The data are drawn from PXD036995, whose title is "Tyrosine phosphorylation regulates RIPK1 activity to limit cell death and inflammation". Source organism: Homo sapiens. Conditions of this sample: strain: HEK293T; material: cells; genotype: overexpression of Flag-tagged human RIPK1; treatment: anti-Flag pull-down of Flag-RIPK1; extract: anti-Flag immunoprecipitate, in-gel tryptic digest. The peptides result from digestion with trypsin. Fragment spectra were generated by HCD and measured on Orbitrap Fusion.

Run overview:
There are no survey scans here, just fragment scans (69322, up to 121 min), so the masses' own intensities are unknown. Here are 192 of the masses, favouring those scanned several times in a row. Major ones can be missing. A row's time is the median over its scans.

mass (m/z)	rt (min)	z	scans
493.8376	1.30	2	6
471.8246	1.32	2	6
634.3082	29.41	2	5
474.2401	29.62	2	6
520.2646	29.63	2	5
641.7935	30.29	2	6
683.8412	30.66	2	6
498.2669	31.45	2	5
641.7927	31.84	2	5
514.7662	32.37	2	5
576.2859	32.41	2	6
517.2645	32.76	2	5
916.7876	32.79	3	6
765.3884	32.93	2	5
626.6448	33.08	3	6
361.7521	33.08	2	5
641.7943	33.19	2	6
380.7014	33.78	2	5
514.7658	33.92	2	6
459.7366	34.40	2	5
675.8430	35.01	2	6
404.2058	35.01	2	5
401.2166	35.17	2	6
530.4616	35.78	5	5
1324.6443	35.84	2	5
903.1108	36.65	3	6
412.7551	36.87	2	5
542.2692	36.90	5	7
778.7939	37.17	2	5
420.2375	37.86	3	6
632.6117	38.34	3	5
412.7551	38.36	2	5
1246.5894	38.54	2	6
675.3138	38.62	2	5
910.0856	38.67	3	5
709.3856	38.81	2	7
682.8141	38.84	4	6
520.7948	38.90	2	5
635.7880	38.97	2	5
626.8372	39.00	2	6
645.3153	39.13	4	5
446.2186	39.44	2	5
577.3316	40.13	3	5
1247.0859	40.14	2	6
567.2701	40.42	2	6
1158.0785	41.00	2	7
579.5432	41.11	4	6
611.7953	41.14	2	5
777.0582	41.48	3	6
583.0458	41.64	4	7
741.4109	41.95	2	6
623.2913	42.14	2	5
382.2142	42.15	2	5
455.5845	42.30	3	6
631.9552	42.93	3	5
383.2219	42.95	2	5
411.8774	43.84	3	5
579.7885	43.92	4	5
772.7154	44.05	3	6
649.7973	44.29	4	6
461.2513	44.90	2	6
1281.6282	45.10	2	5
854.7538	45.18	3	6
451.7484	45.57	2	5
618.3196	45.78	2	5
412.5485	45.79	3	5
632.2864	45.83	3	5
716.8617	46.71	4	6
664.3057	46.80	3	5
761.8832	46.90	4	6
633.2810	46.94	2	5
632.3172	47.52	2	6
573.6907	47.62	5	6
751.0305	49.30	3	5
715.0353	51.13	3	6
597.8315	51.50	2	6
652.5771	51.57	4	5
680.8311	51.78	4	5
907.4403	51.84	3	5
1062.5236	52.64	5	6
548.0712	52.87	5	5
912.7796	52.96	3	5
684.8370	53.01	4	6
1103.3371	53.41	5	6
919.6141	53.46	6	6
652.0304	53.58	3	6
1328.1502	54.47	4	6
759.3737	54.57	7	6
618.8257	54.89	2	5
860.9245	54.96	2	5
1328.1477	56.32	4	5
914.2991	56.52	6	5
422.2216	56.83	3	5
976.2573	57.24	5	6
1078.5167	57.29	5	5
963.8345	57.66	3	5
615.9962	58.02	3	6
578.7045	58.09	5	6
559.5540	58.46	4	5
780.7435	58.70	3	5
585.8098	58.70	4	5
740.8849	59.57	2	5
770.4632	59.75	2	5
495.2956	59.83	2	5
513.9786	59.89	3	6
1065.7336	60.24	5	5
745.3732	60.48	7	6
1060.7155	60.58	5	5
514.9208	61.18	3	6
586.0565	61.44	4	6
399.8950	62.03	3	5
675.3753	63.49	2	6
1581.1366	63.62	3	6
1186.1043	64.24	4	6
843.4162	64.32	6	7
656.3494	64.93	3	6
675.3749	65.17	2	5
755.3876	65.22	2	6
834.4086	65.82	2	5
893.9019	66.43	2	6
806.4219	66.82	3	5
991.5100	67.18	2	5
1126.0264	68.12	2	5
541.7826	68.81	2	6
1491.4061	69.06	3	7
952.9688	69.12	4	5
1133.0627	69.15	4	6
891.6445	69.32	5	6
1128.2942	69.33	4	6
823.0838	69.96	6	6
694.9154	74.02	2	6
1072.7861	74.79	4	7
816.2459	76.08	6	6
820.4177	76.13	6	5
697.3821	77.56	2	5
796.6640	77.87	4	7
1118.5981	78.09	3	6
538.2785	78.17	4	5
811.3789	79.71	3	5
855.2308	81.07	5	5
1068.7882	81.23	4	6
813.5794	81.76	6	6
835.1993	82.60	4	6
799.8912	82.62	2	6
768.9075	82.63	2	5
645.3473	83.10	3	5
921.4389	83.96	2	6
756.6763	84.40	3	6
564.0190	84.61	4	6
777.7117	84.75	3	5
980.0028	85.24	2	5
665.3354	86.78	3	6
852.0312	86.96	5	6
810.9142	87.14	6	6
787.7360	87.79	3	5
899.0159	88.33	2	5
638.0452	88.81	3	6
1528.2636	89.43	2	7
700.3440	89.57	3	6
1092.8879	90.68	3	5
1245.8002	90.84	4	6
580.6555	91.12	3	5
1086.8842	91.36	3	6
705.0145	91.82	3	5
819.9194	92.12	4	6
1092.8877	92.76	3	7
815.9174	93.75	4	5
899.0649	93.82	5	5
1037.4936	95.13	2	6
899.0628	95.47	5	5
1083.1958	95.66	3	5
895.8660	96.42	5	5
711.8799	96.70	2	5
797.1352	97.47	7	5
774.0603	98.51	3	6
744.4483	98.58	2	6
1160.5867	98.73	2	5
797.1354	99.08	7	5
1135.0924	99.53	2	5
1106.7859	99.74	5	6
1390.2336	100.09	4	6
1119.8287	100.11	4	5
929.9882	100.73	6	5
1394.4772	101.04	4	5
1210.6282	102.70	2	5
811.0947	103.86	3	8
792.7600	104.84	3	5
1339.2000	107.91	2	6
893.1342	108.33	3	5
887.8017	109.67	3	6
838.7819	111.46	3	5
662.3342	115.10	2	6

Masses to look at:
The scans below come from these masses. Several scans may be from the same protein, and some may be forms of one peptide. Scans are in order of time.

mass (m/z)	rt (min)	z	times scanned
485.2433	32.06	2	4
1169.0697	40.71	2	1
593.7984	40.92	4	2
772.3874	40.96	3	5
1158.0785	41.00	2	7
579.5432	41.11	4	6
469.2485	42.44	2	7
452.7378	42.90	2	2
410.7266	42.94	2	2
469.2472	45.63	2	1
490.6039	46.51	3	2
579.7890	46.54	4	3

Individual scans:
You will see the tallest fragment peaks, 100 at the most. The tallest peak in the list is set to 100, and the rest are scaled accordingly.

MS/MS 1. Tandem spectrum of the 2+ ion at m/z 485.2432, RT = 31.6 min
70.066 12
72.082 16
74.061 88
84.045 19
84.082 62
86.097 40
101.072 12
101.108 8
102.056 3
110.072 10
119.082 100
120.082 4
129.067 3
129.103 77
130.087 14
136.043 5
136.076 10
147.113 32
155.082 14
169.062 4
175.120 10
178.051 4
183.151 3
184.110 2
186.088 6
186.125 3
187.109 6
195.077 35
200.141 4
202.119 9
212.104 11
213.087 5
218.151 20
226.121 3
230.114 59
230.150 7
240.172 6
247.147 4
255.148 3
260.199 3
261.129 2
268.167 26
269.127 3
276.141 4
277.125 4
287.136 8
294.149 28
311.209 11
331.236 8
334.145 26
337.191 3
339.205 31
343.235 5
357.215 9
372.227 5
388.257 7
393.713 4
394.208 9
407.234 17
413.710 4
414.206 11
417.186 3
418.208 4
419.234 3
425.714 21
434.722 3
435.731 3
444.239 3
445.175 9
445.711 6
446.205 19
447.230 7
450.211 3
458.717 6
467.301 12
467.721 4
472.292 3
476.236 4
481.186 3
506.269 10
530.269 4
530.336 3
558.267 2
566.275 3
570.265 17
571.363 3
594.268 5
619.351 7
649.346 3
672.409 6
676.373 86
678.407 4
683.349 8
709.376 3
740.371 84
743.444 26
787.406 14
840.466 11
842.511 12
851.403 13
Peak assignments: y1 147.113 | y2 294.149 | y3 407.234 | y4 570.265 | y5 683.349 | y6 740.371 | y7++ 434.722 | b2 230.114 | b3 287.136 | y1-H2O 129.103 | y1-NH3 130.087 | y2-CH4SO 230.150 | y2-H2O 276.141 | y2-NH3 277.125 | y3-CH4SO 343.235 | y4-CH4SO 506.269 | y5-CH4SO 619.351 | y6-CH4SO 676.373 | y7-NH3 851.403 | b2-H2O 212.104 | b2-NH3 213.087 | b3-H2O 269.127 | a1 74.061 | a2 202.119 | prec-H2O++ 476.236 | GLM(diox) internal 334.145 | GLM(diox)I internal 447.230 | Imm-Q-NH3 84.045 | Imm-K-NH3 84.082 | Imm-L/I 86.097 | Imm-Q 101.072 | Imm-K 101.108
Candidate: TQGLM(diox)IM(ox)K
ID confidence: 90%
Also possible: none found

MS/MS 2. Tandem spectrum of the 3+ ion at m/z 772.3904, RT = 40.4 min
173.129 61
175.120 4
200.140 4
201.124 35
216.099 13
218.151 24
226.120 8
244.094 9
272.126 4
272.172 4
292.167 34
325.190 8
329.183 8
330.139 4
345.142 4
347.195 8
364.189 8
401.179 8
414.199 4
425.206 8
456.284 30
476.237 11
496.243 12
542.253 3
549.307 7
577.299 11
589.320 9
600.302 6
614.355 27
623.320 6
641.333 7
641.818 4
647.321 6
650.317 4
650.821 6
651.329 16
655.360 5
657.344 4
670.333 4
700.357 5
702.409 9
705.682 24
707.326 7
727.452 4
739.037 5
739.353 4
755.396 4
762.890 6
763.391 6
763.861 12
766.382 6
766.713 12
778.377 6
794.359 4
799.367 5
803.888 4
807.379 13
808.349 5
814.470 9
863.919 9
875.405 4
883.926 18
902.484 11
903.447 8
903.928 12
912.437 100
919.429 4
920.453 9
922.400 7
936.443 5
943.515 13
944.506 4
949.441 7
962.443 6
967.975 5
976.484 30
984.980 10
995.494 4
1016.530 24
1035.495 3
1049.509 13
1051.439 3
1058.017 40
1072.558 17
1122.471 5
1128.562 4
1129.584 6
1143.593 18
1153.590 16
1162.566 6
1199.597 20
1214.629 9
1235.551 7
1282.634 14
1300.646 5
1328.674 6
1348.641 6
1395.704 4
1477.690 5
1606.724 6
Peak assignments: y2 218.151 | y3 347.195 | y4 476.237 | y5 589.320 | y6 702.409 | y8 902.484 | y9 1016.530 | y10 1153.590 | y10++ 577.299 | y11 1282.634 | y11++ 641.818 | y12 1395.704 | y13++ 778.377 | y15++ 883.926 | y16++ 912.437 | y17++ 976.484 | y17+++ 651.329 | y18++ 1058.017 | y18+++ 705.682 | b2 201.124 | b3 364.189 | b5 549.307 | b10 1162.566 | b11++ 650.317 | b12++ 707.326 | b14++ 807.379 | b15++ 863.919 | b16++ 920.453 | b17++ 984.980 | b18++ 1049.509 | y2-H2O 200.140 | y3-H2O 329.183 | y15-NH3++ 875.405 | y16-NH3++ 903.928 | y17-NH3++ 967.975 | a2 173.129 | prec-H2O+++ 766.382 | prec-NH3+++ 766.713 | NE-CO internal 216.099 | NE internal 244.094 | YK internal 292.167 | b11++ iso1 650.821
Candidate: TVYKGPNC(cam)IEHNEALLEEAK
ID confidence: 99%
Also possible: none found

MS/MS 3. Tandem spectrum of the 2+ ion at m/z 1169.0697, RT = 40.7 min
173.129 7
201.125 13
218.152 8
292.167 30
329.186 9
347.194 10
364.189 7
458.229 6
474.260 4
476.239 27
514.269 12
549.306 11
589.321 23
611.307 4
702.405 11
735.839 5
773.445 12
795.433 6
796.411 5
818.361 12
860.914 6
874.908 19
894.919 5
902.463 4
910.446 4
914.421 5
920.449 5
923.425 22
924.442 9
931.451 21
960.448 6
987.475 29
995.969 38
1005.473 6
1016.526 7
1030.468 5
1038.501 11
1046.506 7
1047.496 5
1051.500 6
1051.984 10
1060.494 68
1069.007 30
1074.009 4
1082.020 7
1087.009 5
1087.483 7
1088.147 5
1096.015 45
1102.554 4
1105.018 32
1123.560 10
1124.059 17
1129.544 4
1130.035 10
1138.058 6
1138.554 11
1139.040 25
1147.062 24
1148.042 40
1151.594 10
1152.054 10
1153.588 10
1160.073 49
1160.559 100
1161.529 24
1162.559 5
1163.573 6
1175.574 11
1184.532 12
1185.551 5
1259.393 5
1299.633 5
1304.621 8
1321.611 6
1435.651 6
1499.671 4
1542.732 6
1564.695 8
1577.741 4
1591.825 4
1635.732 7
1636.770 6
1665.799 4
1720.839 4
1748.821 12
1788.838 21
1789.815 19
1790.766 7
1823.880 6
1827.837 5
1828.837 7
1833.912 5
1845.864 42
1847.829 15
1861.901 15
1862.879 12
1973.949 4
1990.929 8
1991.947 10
Relative to scan 2, this peptide measures about 21.98 Da heavier. Recurring here: that scan's b5, y2, y3, y4, y5, y6, y9 and y10. Shifted by that mass, divided by the ion's charge: scan 2's b10 to 1184.532, b14++ to 818.361, b15++ to 874.908, b16++ to 931.451, b17++ to 995.969.
Peak assignments: y2 218.152 | y3 347.194 | y4 476.239 | y5 589.321 | y6 702.405 | y7 773.445 | y9 1016.526 | y10 1153.588 | y11 1304.621 | y13 1577.741 | y15 1788.838 | y15++ 894.919 | y16 1845.864 | y16++ 923.425 | y17 1973.949 | y17++ 987.475 | y18++ 1069.007 | b2 201.125 | b3 364.189 | b5 549.306 | b8 920.449 | b10 1184.532 | b11 1321.611 | b12 1435.651 | b13 1564.695 | b14 1635.732 | b14++ 818.361 | b15 1748.821 | b15++ 874.908 | b16 1861.901 | b16++ 931.451 | b17 1990.929 | b17++ 995.969 | b18++ 1060.494 | b19++ 1096.015 | y3-H2O 329.186 | y4-H2O 458.229 | y16-H2O 1827.837 | y16-NH3 1828.837 | y16-H2O++ 914.421 | b18-H2O++ 1051.500 | b18-NH3++ 1051.984 | b19-H2O++ 1087.009 | a2 173.129 | a16 1833.912 | prec-H2O++ 1160.073 | prec-NH3++ 1160.559 | YK internal 292.167 | b17 iso1 1991.947
Candidate: TVYKGPNC(cam)IEHNEALLEEAK with a sodium ion in place of a proton (+21.982 Da); the site is not settled
ID confidence: 90%
Also possible: none found

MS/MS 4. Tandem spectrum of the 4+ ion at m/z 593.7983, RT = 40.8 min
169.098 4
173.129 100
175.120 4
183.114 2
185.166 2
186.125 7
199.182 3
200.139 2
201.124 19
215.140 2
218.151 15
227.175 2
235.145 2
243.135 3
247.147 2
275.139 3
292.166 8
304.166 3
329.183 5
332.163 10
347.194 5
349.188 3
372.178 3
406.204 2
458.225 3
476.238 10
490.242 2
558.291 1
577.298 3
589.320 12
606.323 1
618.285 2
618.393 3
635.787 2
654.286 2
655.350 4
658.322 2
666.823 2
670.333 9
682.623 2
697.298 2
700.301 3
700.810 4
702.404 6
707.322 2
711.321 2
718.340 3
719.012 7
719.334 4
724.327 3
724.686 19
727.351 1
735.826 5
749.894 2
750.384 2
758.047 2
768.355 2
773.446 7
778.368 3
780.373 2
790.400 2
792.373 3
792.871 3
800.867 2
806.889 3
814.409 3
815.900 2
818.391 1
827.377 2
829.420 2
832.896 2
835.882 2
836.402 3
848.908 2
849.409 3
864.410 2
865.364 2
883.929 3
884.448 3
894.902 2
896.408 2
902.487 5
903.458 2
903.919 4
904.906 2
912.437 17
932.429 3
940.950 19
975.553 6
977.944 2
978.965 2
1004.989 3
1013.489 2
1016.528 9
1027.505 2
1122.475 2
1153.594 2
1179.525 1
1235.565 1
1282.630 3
Compared with scan 2, the neutral mass is about 57.01 Da heavier. The peaks in common include that scan's y8, y9, y10, y10++, y11, y13++, y15++ and y16++. Moved by the same mass, divided by the ion's charge: scan 2's b5 to 606.323, b14++ to 835.882, b17++ to 1013.489, y17++ to 1004.989, y17+++ to 670.333.
Peak assignments: y2 218.151 | y3 347.194 | y4 476.238 | y5 589.320 | y6 702.404 | y7 773.446 | y8 902.487 | y9 1016.528 | y10 1153.594 | y10++ 577.298 | y11 1282.630 | y13++ 778.368 | y15++ 883.929 | y16++ 912.437 | y17++ 1004.989 | y17+++ 670.333 | y18+++ 724.686 | b2 201.124 | b5 606.323 | b14++ 835.882 | b17++ 1013.489 | b18+++ 719.012 | y2-H2O 200.139 | y3-H2O 329.183 | y4-H2O 458.225 | y16-NH3++ 903.919 | b2-H2O 183.114 | b14-NH3++ 827.377 | a2 173.129 | LL-CO internal 199.182 | IE-CO internal 215.140 | LL internal 227.175 | IE internal 243.135 | YK(cam) internal 349.188 | LEE internal 372.178
Candidate: TVYK(cam)GPNC(cam)IEHNEALLEEAK
ID confidence: 50%
Also possible: TVYKGPNC(cam)IE(cam)HNEALLEEAK [15%]
The peaks do not settle the modification site.

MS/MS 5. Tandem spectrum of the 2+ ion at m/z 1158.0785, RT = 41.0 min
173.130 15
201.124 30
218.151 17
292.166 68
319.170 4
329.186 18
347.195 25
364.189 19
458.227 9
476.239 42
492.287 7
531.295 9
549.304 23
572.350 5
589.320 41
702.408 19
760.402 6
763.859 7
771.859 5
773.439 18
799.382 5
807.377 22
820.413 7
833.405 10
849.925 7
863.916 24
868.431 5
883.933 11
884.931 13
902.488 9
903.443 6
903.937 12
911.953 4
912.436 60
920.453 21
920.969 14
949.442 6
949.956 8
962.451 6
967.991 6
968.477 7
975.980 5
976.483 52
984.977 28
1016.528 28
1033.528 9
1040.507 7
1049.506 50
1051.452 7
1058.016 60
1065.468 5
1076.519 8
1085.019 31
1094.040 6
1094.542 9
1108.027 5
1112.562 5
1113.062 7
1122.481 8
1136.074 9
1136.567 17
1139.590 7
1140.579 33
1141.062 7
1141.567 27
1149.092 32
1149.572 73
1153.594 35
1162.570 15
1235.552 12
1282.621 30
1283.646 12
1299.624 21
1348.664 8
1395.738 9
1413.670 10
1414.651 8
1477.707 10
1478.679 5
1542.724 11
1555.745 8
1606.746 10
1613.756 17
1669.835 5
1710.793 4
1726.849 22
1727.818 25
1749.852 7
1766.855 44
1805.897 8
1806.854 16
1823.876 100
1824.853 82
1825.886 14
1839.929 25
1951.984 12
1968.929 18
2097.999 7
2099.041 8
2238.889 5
Same neutral mass as scan 2, at another charge. The peaks in common include that scan's y8, y9, y10, y11, y15++, y16++, y17++ and y18++.
Peak assignments: y2 218.151 | y3 347.195 | y4 476.239 | y5 589.320 | y6 702.408 | y7 773.439 | y8 902.488 | y9 1016.528 | y10 1153.594 | y11 1282.621 | y12 1395.738 | y13 1555.745 | y15 1766.855 | y15++ 883.933 | y16 1823.876 | y16++ 912.436 | y17 1951.984 | y17++ 976.483 | y18++ 1058.016 | b2 201.124 | b3 364.189 | b4 492.287 | b5 549.304 | b7 760.402 | b9 1033.528 | b10 1162.570 | b11 1299.624 | b12 1413.670 | b13 1542.724 | b13++ 771.859 | b14 1613.756 | b14++ 807.377 | b15 1726.849 | b15++ 863.916 | b16 1839.929 | b16++ 920.453 | b17 1968.929 | b17++ 984.977 | b18 2097.999 | b18++ 1049.506 | b19++ 1085.019 | y3-H2O 329.186 | y4-H2O 458.227 | y10-NH3 1136.567 | y15-NH3 1749.852 | y16-NH3 1806.854 | y16-H2O++ 903.443 | y16-NH3++ 903.937 | y17-NH3++ 967.991 | b5-H2O 531.295 | b16-NH3++ 911.953 | b17-H2O++ 975.980 | b18-H2O++ 1040.507 | b19-NH3++ 1076.519 | a2 173.130 | prec-H2O++ 1149.092 | prec-NH3++ 1149.572 | YK internal 292.166
Candidate: TVYKGPNC(cam)IEHNEALLEEAK
ID confidence: 99%
Also possible: none found

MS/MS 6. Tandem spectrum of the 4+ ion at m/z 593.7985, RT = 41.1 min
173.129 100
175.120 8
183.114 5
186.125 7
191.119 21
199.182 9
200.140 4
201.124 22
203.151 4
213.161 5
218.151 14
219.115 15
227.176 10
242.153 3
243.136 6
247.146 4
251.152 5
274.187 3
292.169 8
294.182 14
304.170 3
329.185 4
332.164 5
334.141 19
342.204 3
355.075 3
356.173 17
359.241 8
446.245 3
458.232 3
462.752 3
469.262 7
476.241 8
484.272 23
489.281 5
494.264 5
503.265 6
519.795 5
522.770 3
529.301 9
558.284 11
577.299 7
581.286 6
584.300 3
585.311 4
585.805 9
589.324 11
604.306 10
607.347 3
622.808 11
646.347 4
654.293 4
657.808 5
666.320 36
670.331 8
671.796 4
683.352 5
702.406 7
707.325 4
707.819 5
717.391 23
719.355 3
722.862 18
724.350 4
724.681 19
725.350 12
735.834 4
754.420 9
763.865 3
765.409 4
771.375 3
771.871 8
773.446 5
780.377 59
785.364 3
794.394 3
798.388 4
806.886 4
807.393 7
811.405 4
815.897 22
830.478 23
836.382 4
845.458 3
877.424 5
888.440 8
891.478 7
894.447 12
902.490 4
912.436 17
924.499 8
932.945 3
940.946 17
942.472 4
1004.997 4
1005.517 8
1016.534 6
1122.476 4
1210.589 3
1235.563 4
Compared with scan 2, the neutral mass is about 57.02 Da heavier. The peaks in common include that scan's b2, y2, y4, y5, y6, y8, y9 and y10++. Shifted by that mass, divided by the ion's charge: that scan's b12++ to 735.834, y11++ to 670.331, y13++ to 806.886, y15++ to 912.436, y16++ to 940.946.
Peak assignments: y2 218.151 | y4 476.241 | y5 589.324 | y6 702.406 | y7 773.446 | y8 902.490 | y9 1016.534 | y10++ 577.299 | y11++ 670.331 | y13++ 806.886 | y15++ 912.436 | y16++ 940.946 | y17++ 1004.997 | y18+++ 724.681 | b2 201.124 | b6 646.347 | b12++ 735.834 | y2-H2O 200.140 | y3-H2O 329.185 | y4-H2O 458.232 | y13-NH3++ 798.388 | b2-H2O 183.114 | a2 173.129 | YKGP internal 446.245 | y13++ iso1 807.393
Candidate: TVYKGPNC(cam)IE(cam)HNEALLEEAK
ID confidence: 50%
Also possible: TVYKGPNC(cam)IEH(cam)NEALLEEAK [20%]
The peaks do not settle the modification site.

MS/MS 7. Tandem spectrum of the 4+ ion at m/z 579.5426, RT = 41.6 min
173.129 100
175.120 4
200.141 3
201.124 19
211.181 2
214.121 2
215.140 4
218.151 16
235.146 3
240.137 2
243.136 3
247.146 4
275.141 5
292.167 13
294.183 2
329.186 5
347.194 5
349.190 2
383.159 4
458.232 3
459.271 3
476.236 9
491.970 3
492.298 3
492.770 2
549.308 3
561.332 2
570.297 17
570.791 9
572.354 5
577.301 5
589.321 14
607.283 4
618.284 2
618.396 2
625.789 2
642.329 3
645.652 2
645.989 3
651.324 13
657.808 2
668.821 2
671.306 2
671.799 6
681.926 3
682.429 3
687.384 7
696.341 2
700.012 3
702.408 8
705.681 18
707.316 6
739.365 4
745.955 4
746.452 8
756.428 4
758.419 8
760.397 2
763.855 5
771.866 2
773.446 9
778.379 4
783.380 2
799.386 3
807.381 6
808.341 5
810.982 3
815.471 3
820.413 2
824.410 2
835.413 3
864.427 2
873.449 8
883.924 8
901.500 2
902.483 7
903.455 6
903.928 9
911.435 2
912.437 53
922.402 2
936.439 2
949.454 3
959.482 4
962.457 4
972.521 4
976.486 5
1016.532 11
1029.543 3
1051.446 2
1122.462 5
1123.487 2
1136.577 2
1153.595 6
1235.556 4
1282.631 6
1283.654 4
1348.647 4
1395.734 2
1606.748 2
The same neutral mass as scan 5, in a different charge state. Recurring here: that scan's y8, y9, y10, y11, y12, y15++, y16++ and y17++.
Peak assignments: y2 218.151 | y3 347.194 | y4 476.236 | y5 589.321 | y6 702.408 | y7 773.446 | y8 902.483 | y9 1016.532 | y10 1153.595 | y10++ 577.301 | y11 1282.631 | y12 1395.734 | y13++ 778.379 | y14++ 835.413 | y15++ 883.924 | y16++ 912.437 | y17++ 976.486 | y17+++ 651.324 | y18+++ 705.681 | b2 201.124 | b5 549.308 | b7 760.397 | b13++ 771.866 | b14++ 807.381 | b18+++ 700.012 | y2-H2O 200.141 | y3-H2O 329.186 | y4-H2O 458.232 | y7-NH3 756.428 | y10-NH3 1136.577 | y16-NH3++ 903.928 | a2 173.129 | IE-CO internal 215.140 | IE internal 243.136 | YK internal 292.167 | YKG internal 349.190
Candidate: TVYKGPNC(cam)IEHNEALLEEAK
ID confidence: 99%
Also possible: none found

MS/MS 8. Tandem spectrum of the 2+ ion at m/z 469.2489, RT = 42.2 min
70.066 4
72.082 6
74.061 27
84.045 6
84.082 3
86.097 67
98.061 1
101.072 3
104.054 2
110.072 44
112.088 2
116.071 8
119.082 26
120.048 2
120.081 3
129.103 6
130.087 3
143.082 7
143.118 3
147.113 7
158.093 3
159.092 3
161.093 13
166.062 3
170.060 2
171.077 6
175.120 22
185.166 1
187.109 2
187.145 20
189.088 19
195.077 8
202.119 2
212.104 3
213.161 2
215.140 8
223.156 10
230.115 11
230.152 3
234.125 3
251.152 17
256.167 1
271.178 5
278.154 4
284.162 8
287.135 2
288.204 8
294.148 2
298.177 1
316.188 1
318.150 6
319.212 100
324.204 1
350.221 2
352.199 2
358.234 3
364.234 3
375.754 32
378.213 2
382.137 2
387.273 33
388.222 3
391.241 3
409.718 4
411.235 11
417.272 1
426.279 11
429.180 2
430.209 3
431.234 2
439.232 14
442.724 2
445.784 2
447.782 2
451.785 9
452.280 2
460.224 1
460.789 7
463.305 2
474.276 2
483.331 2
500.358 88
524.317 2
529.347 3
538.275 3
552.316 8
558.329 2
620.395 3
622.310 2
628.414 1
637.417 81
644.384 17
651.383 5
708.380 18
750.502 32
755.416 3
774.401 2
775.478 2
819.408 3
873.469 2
Compared with scan 1, the neutral mass is about 31.99 Da lighter. Shared peaks include that scan's b2, b3 and y1. Moved by the same mass: scan 1's y4 to 538.275, y6 to 708.380.
Peak assignments: y1 147.113 | y2 278.154 | y3 391.241 | y4 538.275 | y6 708.380 | b2 230.115 | b3 287.135 | y1-H2O 129.103 | y1-NH3 130.087 | y4-CH4SO 474.276 | y6-CH4SO 644.384 | y7-NH3 819.408 | b2-H2O 212.104 | a1 74.061 | a2 202.119 | Imm-Q-NH3 84.045 | Imm-K-NH3 84.082 | Imm-L/I 86.097 | Imm-Q 101.072 | Imm-M 104.054
Candidate: TQGLM(ox)IMK
ID confidence: 98%
Also possible: none found

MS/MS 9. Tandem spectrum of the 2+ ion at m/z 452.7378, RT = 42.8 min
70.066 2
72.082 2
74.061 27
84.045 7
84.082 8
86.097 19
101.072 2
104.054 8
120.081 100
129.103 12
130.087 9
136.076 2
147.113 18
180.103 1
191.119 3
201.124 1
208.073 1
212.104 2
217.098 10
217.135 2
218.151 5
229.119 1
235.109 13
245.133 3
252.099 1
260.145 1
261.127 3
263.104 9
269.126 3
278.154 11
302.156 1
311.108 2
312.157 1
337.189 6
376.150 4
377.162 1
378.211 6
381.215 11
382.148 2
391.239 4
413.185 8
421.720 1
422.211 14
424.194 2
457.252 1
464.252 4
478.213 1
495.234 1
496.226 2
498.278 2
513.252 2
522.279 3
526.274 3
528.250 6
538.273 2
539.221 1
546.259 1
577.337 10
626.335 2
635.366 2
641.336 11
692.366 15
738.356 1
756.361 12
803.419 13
Relative to scan 8, this peptide measures about 33.02 Da lighter. Recurring here: that scan's y1, y2 and y3.
Peak assignments: y1 147.113 | y2 278.154 | y3 391.239 | y4 522.279 | y5 635.366 | y7 803.419 | y1-H2O 129.103 | y1-NH3 130.087 | y2-H2O 260.145 | y2-NH3 261.127 | b3-H2O 252.099 | b5-H2O 496.226 | a1 74.061 | GLM internal 302.156 | Q(-nh3)GLM internal 413.185 | Imm-K-NH3 84.082 | Imm-L/I 86.097 | Imm-M 104.054
Candidate: TQ(-nh3)GLMIMK
ID confidence: 65%
Also possible: none found

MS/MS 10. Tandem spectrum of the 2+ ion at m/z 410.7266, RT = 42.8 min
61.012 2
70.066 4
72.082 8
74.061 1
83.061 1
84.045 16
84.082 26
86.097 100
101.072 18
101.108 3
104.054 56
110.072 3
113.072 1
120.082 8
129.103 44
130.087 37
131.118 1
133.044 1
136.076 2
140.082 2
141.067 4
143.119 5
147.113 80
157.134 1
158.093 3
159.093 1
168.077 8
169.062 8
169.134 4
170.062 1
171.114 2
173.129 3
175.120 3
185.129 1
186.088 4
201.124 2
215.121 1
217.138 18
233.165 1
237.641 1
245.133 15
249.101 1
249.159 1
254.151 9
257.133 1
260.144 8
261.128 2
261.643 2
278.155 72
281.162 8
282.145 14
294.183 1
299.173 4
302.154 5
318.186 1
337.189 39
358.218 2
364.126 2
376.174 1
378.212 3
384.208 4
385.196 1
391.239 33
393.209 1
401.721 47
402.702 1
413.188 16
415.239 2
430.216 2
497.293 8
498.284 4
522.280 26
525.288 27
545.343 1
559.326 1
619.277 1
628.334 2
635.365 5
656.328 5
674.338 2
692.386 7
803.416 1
Relative to scan 8, this peptide measures about 117.04 Da lighter. The peaks in common include that scan's y1, y2 and y3.
Peak assignments: y1 147.113 | y2 278.155 | y3 391.239 | y4 522.280 | y4++ 261.643 | y5 635.365 | y5++ 318.186 | y6 692.386 | b2 186.088 | b3 299.173 | b4 430.216 | b6 674.338 | y1-H2O 129.103 | y1-NH3 130.087 | y2-H2O 260.144 | y2-NH3 261.128 | b2-H2O 168.077 | b2-NH3 169.062 | b3-H2O 281.162 | b3-NH3 282.145 | b4-NH3 413.188 | b5-H2O 525.288 | b6-H2O 656.328 | a1 101.072 | a2 158.093 | prec-H2O++ 401.721 | GL-CO internal 143.119 | GL internal 171.114 | LM-CO internal 217.138 | LM internal 245.133 | GLM internal 302.154 | LMI internal 358.218 | MIM internal 376.174 | GLMI internal 415.239 | Imm-Q-NH3 84.045 | Imm-K-NH3 84.082 | Imm-L/I 86.097 | Imm-K 101.108 | Imm-M 104.054
Candidate: QGLMIMK
ID confidence: 99%
Also possible: none found

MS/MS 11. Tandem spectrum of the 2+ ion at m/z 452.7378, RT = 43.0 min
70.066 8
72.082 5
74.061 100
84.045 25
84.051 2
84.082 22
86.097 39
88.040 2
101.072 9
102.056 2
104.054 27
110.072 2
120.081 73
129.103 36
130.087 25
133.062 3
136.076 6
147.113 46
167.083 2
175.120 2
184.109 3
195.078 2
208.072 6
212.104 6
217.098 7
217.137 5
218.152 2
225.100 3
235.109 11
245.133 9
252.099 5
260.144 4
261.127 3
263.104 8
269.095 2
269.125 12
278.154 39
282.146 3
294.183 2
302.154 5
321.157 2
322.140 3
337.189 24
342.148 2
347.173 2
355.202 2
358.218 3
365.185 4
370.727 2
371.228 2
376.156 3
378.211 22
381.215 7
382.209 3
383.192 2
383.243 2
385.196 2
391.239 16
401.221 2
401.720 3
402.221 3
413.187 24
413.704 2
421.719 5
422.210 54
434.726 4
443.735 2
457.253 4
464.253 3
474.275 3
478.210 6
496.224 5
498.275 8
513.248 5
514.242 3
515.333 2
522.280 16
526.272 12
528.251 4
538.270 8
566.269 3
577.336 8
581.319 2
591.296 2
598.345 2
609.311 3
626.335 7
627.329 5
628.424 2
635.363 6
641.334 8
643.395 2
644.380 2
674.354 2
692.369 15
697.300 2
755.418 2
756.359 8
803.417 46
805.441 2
Compared with scan 8, this peptide measures about 33.02 Da lighter. Recurring here: that scan's y1, y2 and y3.
Peak assignments: y1 147.113 | y2 278.154 | y3 391.239 | y4 522.280 | y5 635.363 | y7 803.417 | b4 383.192 | y1-H2O 129.103 | y1-NH3 130.087 | y2-H2O 260.144 | y2-NH3 261.127 | b2-H2O 195.078 | b3-H2O 252.099 | b4-H2O 365.185 | b5-H2O 496.224 | b6-H2O 609.311 | a1 74.061 | a4 355.202 | prec-H2O++ 443.735 | LM-CO internal 217.137 | LM internal 245.133 | Q(-nh3)GL internal 282.146 | GLM internal 302.154 | LMI internal 358.218 | Q(-nh3)GLM internal 413.187 | Imm-K-NH3 84.082 | Imm-L/I 86.097 | Imm-M 104.054
Candidate: TQ(-nh3)GLMIMK
ID confidence: 70%
Also possible: none found

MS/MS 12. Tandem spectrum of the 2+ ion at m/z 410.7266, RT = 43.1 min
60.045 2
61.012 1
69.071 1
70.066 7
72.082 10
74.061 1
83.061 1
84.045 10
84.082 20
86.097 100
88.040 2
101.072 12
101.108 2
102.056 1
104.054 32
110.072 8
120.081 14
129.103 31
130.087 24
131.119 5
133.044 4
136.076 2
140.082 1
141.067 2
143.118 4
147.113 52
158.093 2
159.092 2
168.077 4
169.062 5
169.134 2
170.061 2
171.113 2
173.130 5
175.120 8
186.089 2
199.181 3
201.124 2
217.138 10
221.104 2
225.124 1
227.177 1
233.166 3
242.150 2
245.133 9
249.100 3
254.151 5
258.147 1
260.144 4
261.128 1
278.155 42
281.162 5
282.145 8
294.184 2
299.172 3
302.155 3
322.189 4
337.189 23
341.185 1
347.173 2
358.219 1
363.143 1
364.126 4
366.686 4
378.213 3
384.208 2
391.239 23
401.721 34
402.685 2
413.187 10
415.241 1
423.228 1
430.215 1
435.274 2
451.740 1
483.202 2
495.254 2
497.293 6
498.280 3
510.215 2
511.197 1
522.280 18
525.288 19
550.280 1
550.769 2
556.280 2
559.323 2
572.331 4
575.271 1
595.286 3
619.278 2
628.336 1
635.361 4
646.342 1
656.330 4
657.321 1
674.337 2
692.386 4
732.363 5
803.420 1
The same precursor as scan 10 and at about the same time. Recurring here: scan 10's b4, b6, y1, y2, y3, y4, y5 and y6.
Peak assignments: y1 147.113 | y2 278.155 | y3 391.239 | y4 522.280 | y5 635.361 | y6 692.386 | b2 186.089 | b3 299.172 | b4 430.215 | b6 674.337 | y1-H2O 129.103 | y1-NH3 130.087 | y2-H2O 260.144 | y2-NH3 261.128 | b2-H2O 168.077 | b2-NH3 169.062 | b3-H2O 281.162 | b3-NH3 282.145 | b4-NH3 413.187 | b5-H2O 525.288 | b6-H2O 656.330 | a1 101.072 | a2 158.093 | a6 646.342 | prec-H2O++ 401.721 | GL-CO internal 143.118 | GL internal 171.113 | LM-CO internal 217.138 | LM internal 245.133 | GLM internal 302.155 | LMI internal 358.219 | GLMI internal 415.241 | Imm-Q-NH3 84.045 | Imm-K-NH3 84.082 | Imm-L/I 86.097 | Imm-K 101.108 | Imm-M 104.054
Candidate: QGLMIMK
ID confidence: 99%
Also possible: none found

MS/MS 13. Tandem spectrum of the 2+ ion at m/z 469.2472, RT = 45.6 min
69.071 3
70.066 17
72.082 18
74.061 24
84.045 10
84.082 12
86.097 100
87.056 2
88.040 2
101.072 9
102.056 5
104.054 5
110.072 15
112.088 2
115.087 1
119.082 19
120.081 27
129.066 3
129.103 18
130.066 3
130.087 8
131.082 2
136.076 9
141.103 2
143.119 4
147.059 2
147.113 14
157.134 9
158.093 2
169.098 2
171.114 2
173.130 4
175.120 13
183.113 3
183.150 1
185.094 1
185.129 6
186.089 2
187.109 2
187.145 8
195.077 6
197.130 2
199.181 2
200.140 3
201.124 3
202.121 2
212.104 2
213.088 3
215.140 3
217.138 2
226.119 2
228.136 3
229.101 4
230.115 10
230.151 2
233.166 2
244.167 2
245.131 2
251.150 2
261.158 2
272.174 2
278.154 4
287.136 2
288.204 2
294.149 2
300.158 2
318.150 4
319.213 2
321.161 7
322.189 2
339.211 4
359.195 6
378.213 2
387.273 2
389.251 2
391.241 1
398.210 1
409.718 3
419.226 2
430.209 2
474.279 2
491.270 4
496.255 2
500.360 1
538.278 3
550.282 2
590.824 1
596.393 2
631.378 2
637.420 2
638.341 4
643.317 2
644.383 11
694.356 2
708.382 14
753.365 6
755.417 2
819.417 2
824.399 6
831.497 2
The same precursor as scan 8, but 3 min later. Recurring here: that scan's b2, b3, y1, y2, y3, y4 and y6.
Peak assignments: y1 147.113 | y2 278.154 | y3 391.241 | y4 538.278 | y6 708.382 | b2 230.115 | b3 287.136 | y1-H2O 129.103 | y1-NH3 130.087 | y4-CH4SO 474.279 | y6-CH4SO 644.383 | y7-NH3 819.417 | b2-H2O 212.104 | b2-NH3 213.088 | b6-NH3 643.317 | a1 74.061 | a2 202.121 | GLM(ox) internal 318.150 | Imm-Q-NH3 84.045 | Imm-K-NH3 84.082 | Imm-L/I 86.097 | Imm-Q 101.072 | Imm-M 104.054
Candidate: TQGLM(ox)IMK
ID confidence: 98%
Also possible: none found

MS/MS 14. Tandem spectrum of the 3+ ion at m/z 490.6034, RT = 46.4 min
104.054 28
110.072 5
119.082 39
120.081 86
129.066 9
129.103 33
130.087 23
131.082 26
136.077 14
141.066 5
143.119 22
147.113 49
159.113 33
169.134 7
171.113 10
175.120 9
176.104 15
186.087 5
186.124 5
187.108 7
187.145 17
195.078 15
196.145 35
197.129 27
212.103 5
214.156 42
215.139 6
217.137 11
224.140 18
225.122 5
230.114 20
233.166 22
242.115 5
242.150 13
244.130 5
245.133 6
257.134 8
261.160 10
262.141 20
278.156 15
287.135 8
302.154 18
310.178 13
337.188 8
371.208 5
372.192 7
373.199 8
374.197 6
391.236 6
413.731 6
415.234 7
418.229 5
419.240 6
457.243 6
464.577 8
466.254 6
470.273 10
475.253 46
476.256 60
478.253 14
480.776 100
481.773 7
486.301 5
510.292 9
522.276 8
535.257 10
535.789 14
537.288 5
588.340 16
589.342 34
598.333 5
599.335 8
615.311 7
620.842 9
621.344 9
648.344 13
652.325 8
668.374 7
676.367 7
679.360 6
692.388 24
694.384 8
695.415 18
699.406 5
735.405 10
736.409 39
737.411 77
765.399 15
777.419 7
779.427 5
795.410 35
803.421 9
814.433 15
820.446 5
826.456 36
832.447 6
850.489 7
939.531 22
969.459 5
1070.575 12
Against scan 8, this peptide measures about 532.31 Da heavier. The peaks in common include that scan's b2, b3 and y1. Moved by the same mass: scan 8's y4 to 1070.575 (y8 here).
Peak assignments: y1 147.113 | y2 310.178 | y4 510.292 | y5 695.415 | y6 826.456 | y6++ 413.731 | y7 939.531 | y7++ 470.273 | y8 1070.575 | y8++ 535.789 | y10++ 620.842 | b2 230.114 | b3 287.135 | y1-H2O 129.103 | y1-NH3 130.087 | y3-H2O 391.236 | y11-NH3++ 676.367 | b2-H2O 212.103 | b9-H2O++ 522.276 | Imm-M 104.054 | Imm-Y 136.077 | y10++ iso1 621.344
Candidate: TQGLMIMK(cam)TVYK
ID confidence: 90%
Also possible: none found

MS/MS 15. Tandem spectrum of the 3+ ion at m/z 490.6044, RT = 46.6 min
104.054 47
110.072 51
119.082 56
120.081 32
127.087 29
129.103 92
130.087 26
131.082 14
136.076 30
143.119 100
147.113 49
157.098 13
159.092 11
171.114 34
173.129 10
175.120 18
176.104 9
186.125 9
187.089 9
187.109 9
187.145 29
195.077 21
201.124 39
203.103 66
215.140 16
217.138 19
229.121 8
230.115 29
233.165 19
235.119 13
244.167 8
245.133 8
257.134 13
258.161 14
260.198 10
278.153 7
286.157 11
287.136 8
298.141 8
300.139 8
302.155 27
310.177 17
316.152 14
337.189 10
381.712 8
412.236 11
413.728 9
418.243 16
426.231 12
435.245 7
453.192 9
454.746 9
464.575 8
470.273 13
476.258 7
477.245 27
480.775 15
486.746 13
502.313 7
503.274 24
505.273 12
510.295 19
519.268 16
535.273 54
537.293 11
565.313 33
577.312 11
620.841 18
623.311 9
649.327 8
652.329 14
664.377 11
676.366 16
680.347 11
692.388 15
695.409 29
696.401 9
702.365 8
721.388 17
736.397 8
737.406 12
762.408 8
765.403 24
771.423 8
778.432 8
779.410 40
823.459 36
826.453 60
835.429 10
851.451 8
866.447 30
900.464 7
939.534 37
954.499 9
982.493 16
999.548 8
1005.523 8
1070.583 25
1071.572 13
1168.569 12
The same precursor as scan 14 and at about the same time. The peaks in common include that scan's y4, y5, y6, y6++, y7, y7++, y8 and y10++.
Peak assignments: y1 147.113 | y2 310.177 | y4 510.295 | y5 695.409 | y6 826.453 | y6++ 413.728 | y7 939.534 | y7++ 470.273 | y8 1070.583 | y10++ 620.841 | b2 230.115 | b3 287.136 | y1-H2O 129.103 | y1-NH3 130.087 | y11-NH3++ 676.366 | GLM internal 302.155 | Imm-M 104.054 | Imm-Y 136.076
Candidate: TQGLMIMK(cam)TVYK
ID confidence: 90%
Also possible: none found

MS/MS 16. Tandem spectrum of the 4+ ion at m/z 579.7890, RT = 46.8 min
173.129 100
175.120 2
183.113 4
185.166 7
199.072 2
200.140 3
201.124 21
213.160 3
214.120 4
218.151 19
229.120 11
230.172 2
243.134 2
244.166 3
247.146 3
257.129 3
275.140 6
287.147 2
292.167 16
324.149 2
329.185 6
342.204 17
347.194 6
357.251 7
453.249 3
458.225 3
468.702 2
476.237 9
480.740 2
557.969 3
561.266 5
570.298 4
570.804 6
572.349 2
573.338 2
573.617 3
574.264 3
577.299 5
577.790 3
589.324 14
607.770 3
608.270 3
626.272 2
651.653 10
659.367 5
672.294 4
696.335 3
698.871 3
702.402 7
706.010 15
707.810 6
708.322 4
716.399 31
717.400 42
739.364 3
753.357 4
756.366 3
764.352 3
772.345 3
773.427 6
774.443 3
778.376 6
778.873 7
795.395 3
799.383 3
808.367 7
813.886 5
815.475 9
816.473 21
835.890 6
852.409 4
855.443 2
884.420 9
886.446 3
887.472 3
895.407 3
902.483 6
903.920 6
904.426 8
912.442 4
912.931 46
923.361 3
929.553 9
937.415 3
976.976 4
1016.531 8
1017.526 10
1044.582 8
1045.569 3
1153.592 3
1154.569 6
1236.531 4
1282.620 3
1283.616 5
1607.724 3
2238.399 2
Compared with scan 2, this peptide measures about 0.98 Da heavier. Shared peaks include scan 2's y5, y6, y8, y9, y10, y10++, y11 and y13++. Shifted by that mass, divided by the ion's charge: scan 2's y15++ to 884.420, y16++ to 912.931, y17++ to 976.976, y17+++ to 651.653, y18+++ to 706.010.
Peak assignments: y2 218.151 | y3 347.194 | y4 476.237 | y5 589.324 | y6 702.402 | y8 902.483 | y9 1016.531 | y10 1153.592 | y10++ 577.299 | y11 1282.620 | y13++ 778.376 | y14++ 835.890 | y15++ 884.420 | y16++ 912.931 | y17++ 976.976 | y17+++ 651.653 | y18+++ 706.010 | b2 201.124 | b13++ 772.345 | y2-H2O 200.140 | y3-H2O 329.185 | y4-H2O 458.225 | y16-H2O++ 903.920 | y16-NH3++ 904.426 | b2-H2O 183.113 | b16-NH3++ 912.442 | a2 173.129 | IE internal 243.134 | YK internal 292.167 | y13++ iso1 778.873 | y9 iso1 1017.526
Candidate: TVYKGPN(deam)C(cam)IEHNEALLEEAK
ID confidence: 50%
Also possible: TVYKGPNC(cam)IEHN(deam)EALLEEAK [40%]
The peaks do not settle the modification site.

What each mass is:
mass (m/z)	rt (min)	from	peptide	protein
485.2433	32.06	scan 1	TQGLM(diox)IM(ox)K	RIPK1
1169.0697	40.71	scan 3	TVYKGPNC(cam)IEHNEALLEEAK with a sodium ion in place of a proton (+21.982 Da) (unlocalised)	RIPK1
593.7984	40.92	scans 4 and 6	TVYKGPNC(cam)IE(cam)HNEALLEEAK (uncertain)	RIPK1, if the peptide is right
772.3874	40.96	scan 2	TVYKGPNC(cam)IEHNEALLEEAK	RIPK1
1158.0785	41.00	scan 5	TVYKGPNC(cam)IEHNEALLEEAK	RIPK1
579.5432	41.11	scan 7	TVYKGPNC(cam)IEHNEALLEEAK	RIPK1
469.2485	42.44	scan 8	TQGLM(ox)IMK	RIPK1
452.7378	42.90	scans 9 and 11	TQ(-nh3)GLMIMK (uncertain)	RIPK1, if the peptide is right
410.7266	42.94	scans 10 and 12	QGLMIMK	RIPK1
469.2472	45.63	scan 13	TQGLM(ox)IMK	RIPK1
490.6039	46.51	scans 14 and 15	TQGLMIMK(cam)TVYK	RIPK1
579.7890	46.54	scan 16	TVYKGPN(deam)C(cam)IEHNEALLEEAK (site uncertain)	RIPK1

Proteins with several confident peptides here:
- Scans 1, 2, 3, 5, 7, 8, 10, 12, 13, 14, 15 and 16: 4 peptides of Receptor-interacting serine/threonine-protein kinase 1 (RIPK1, Q13546). These scans cover residues 38-65 of its 671 residues. Scans 4, 6, 9 and 11 may belong here too.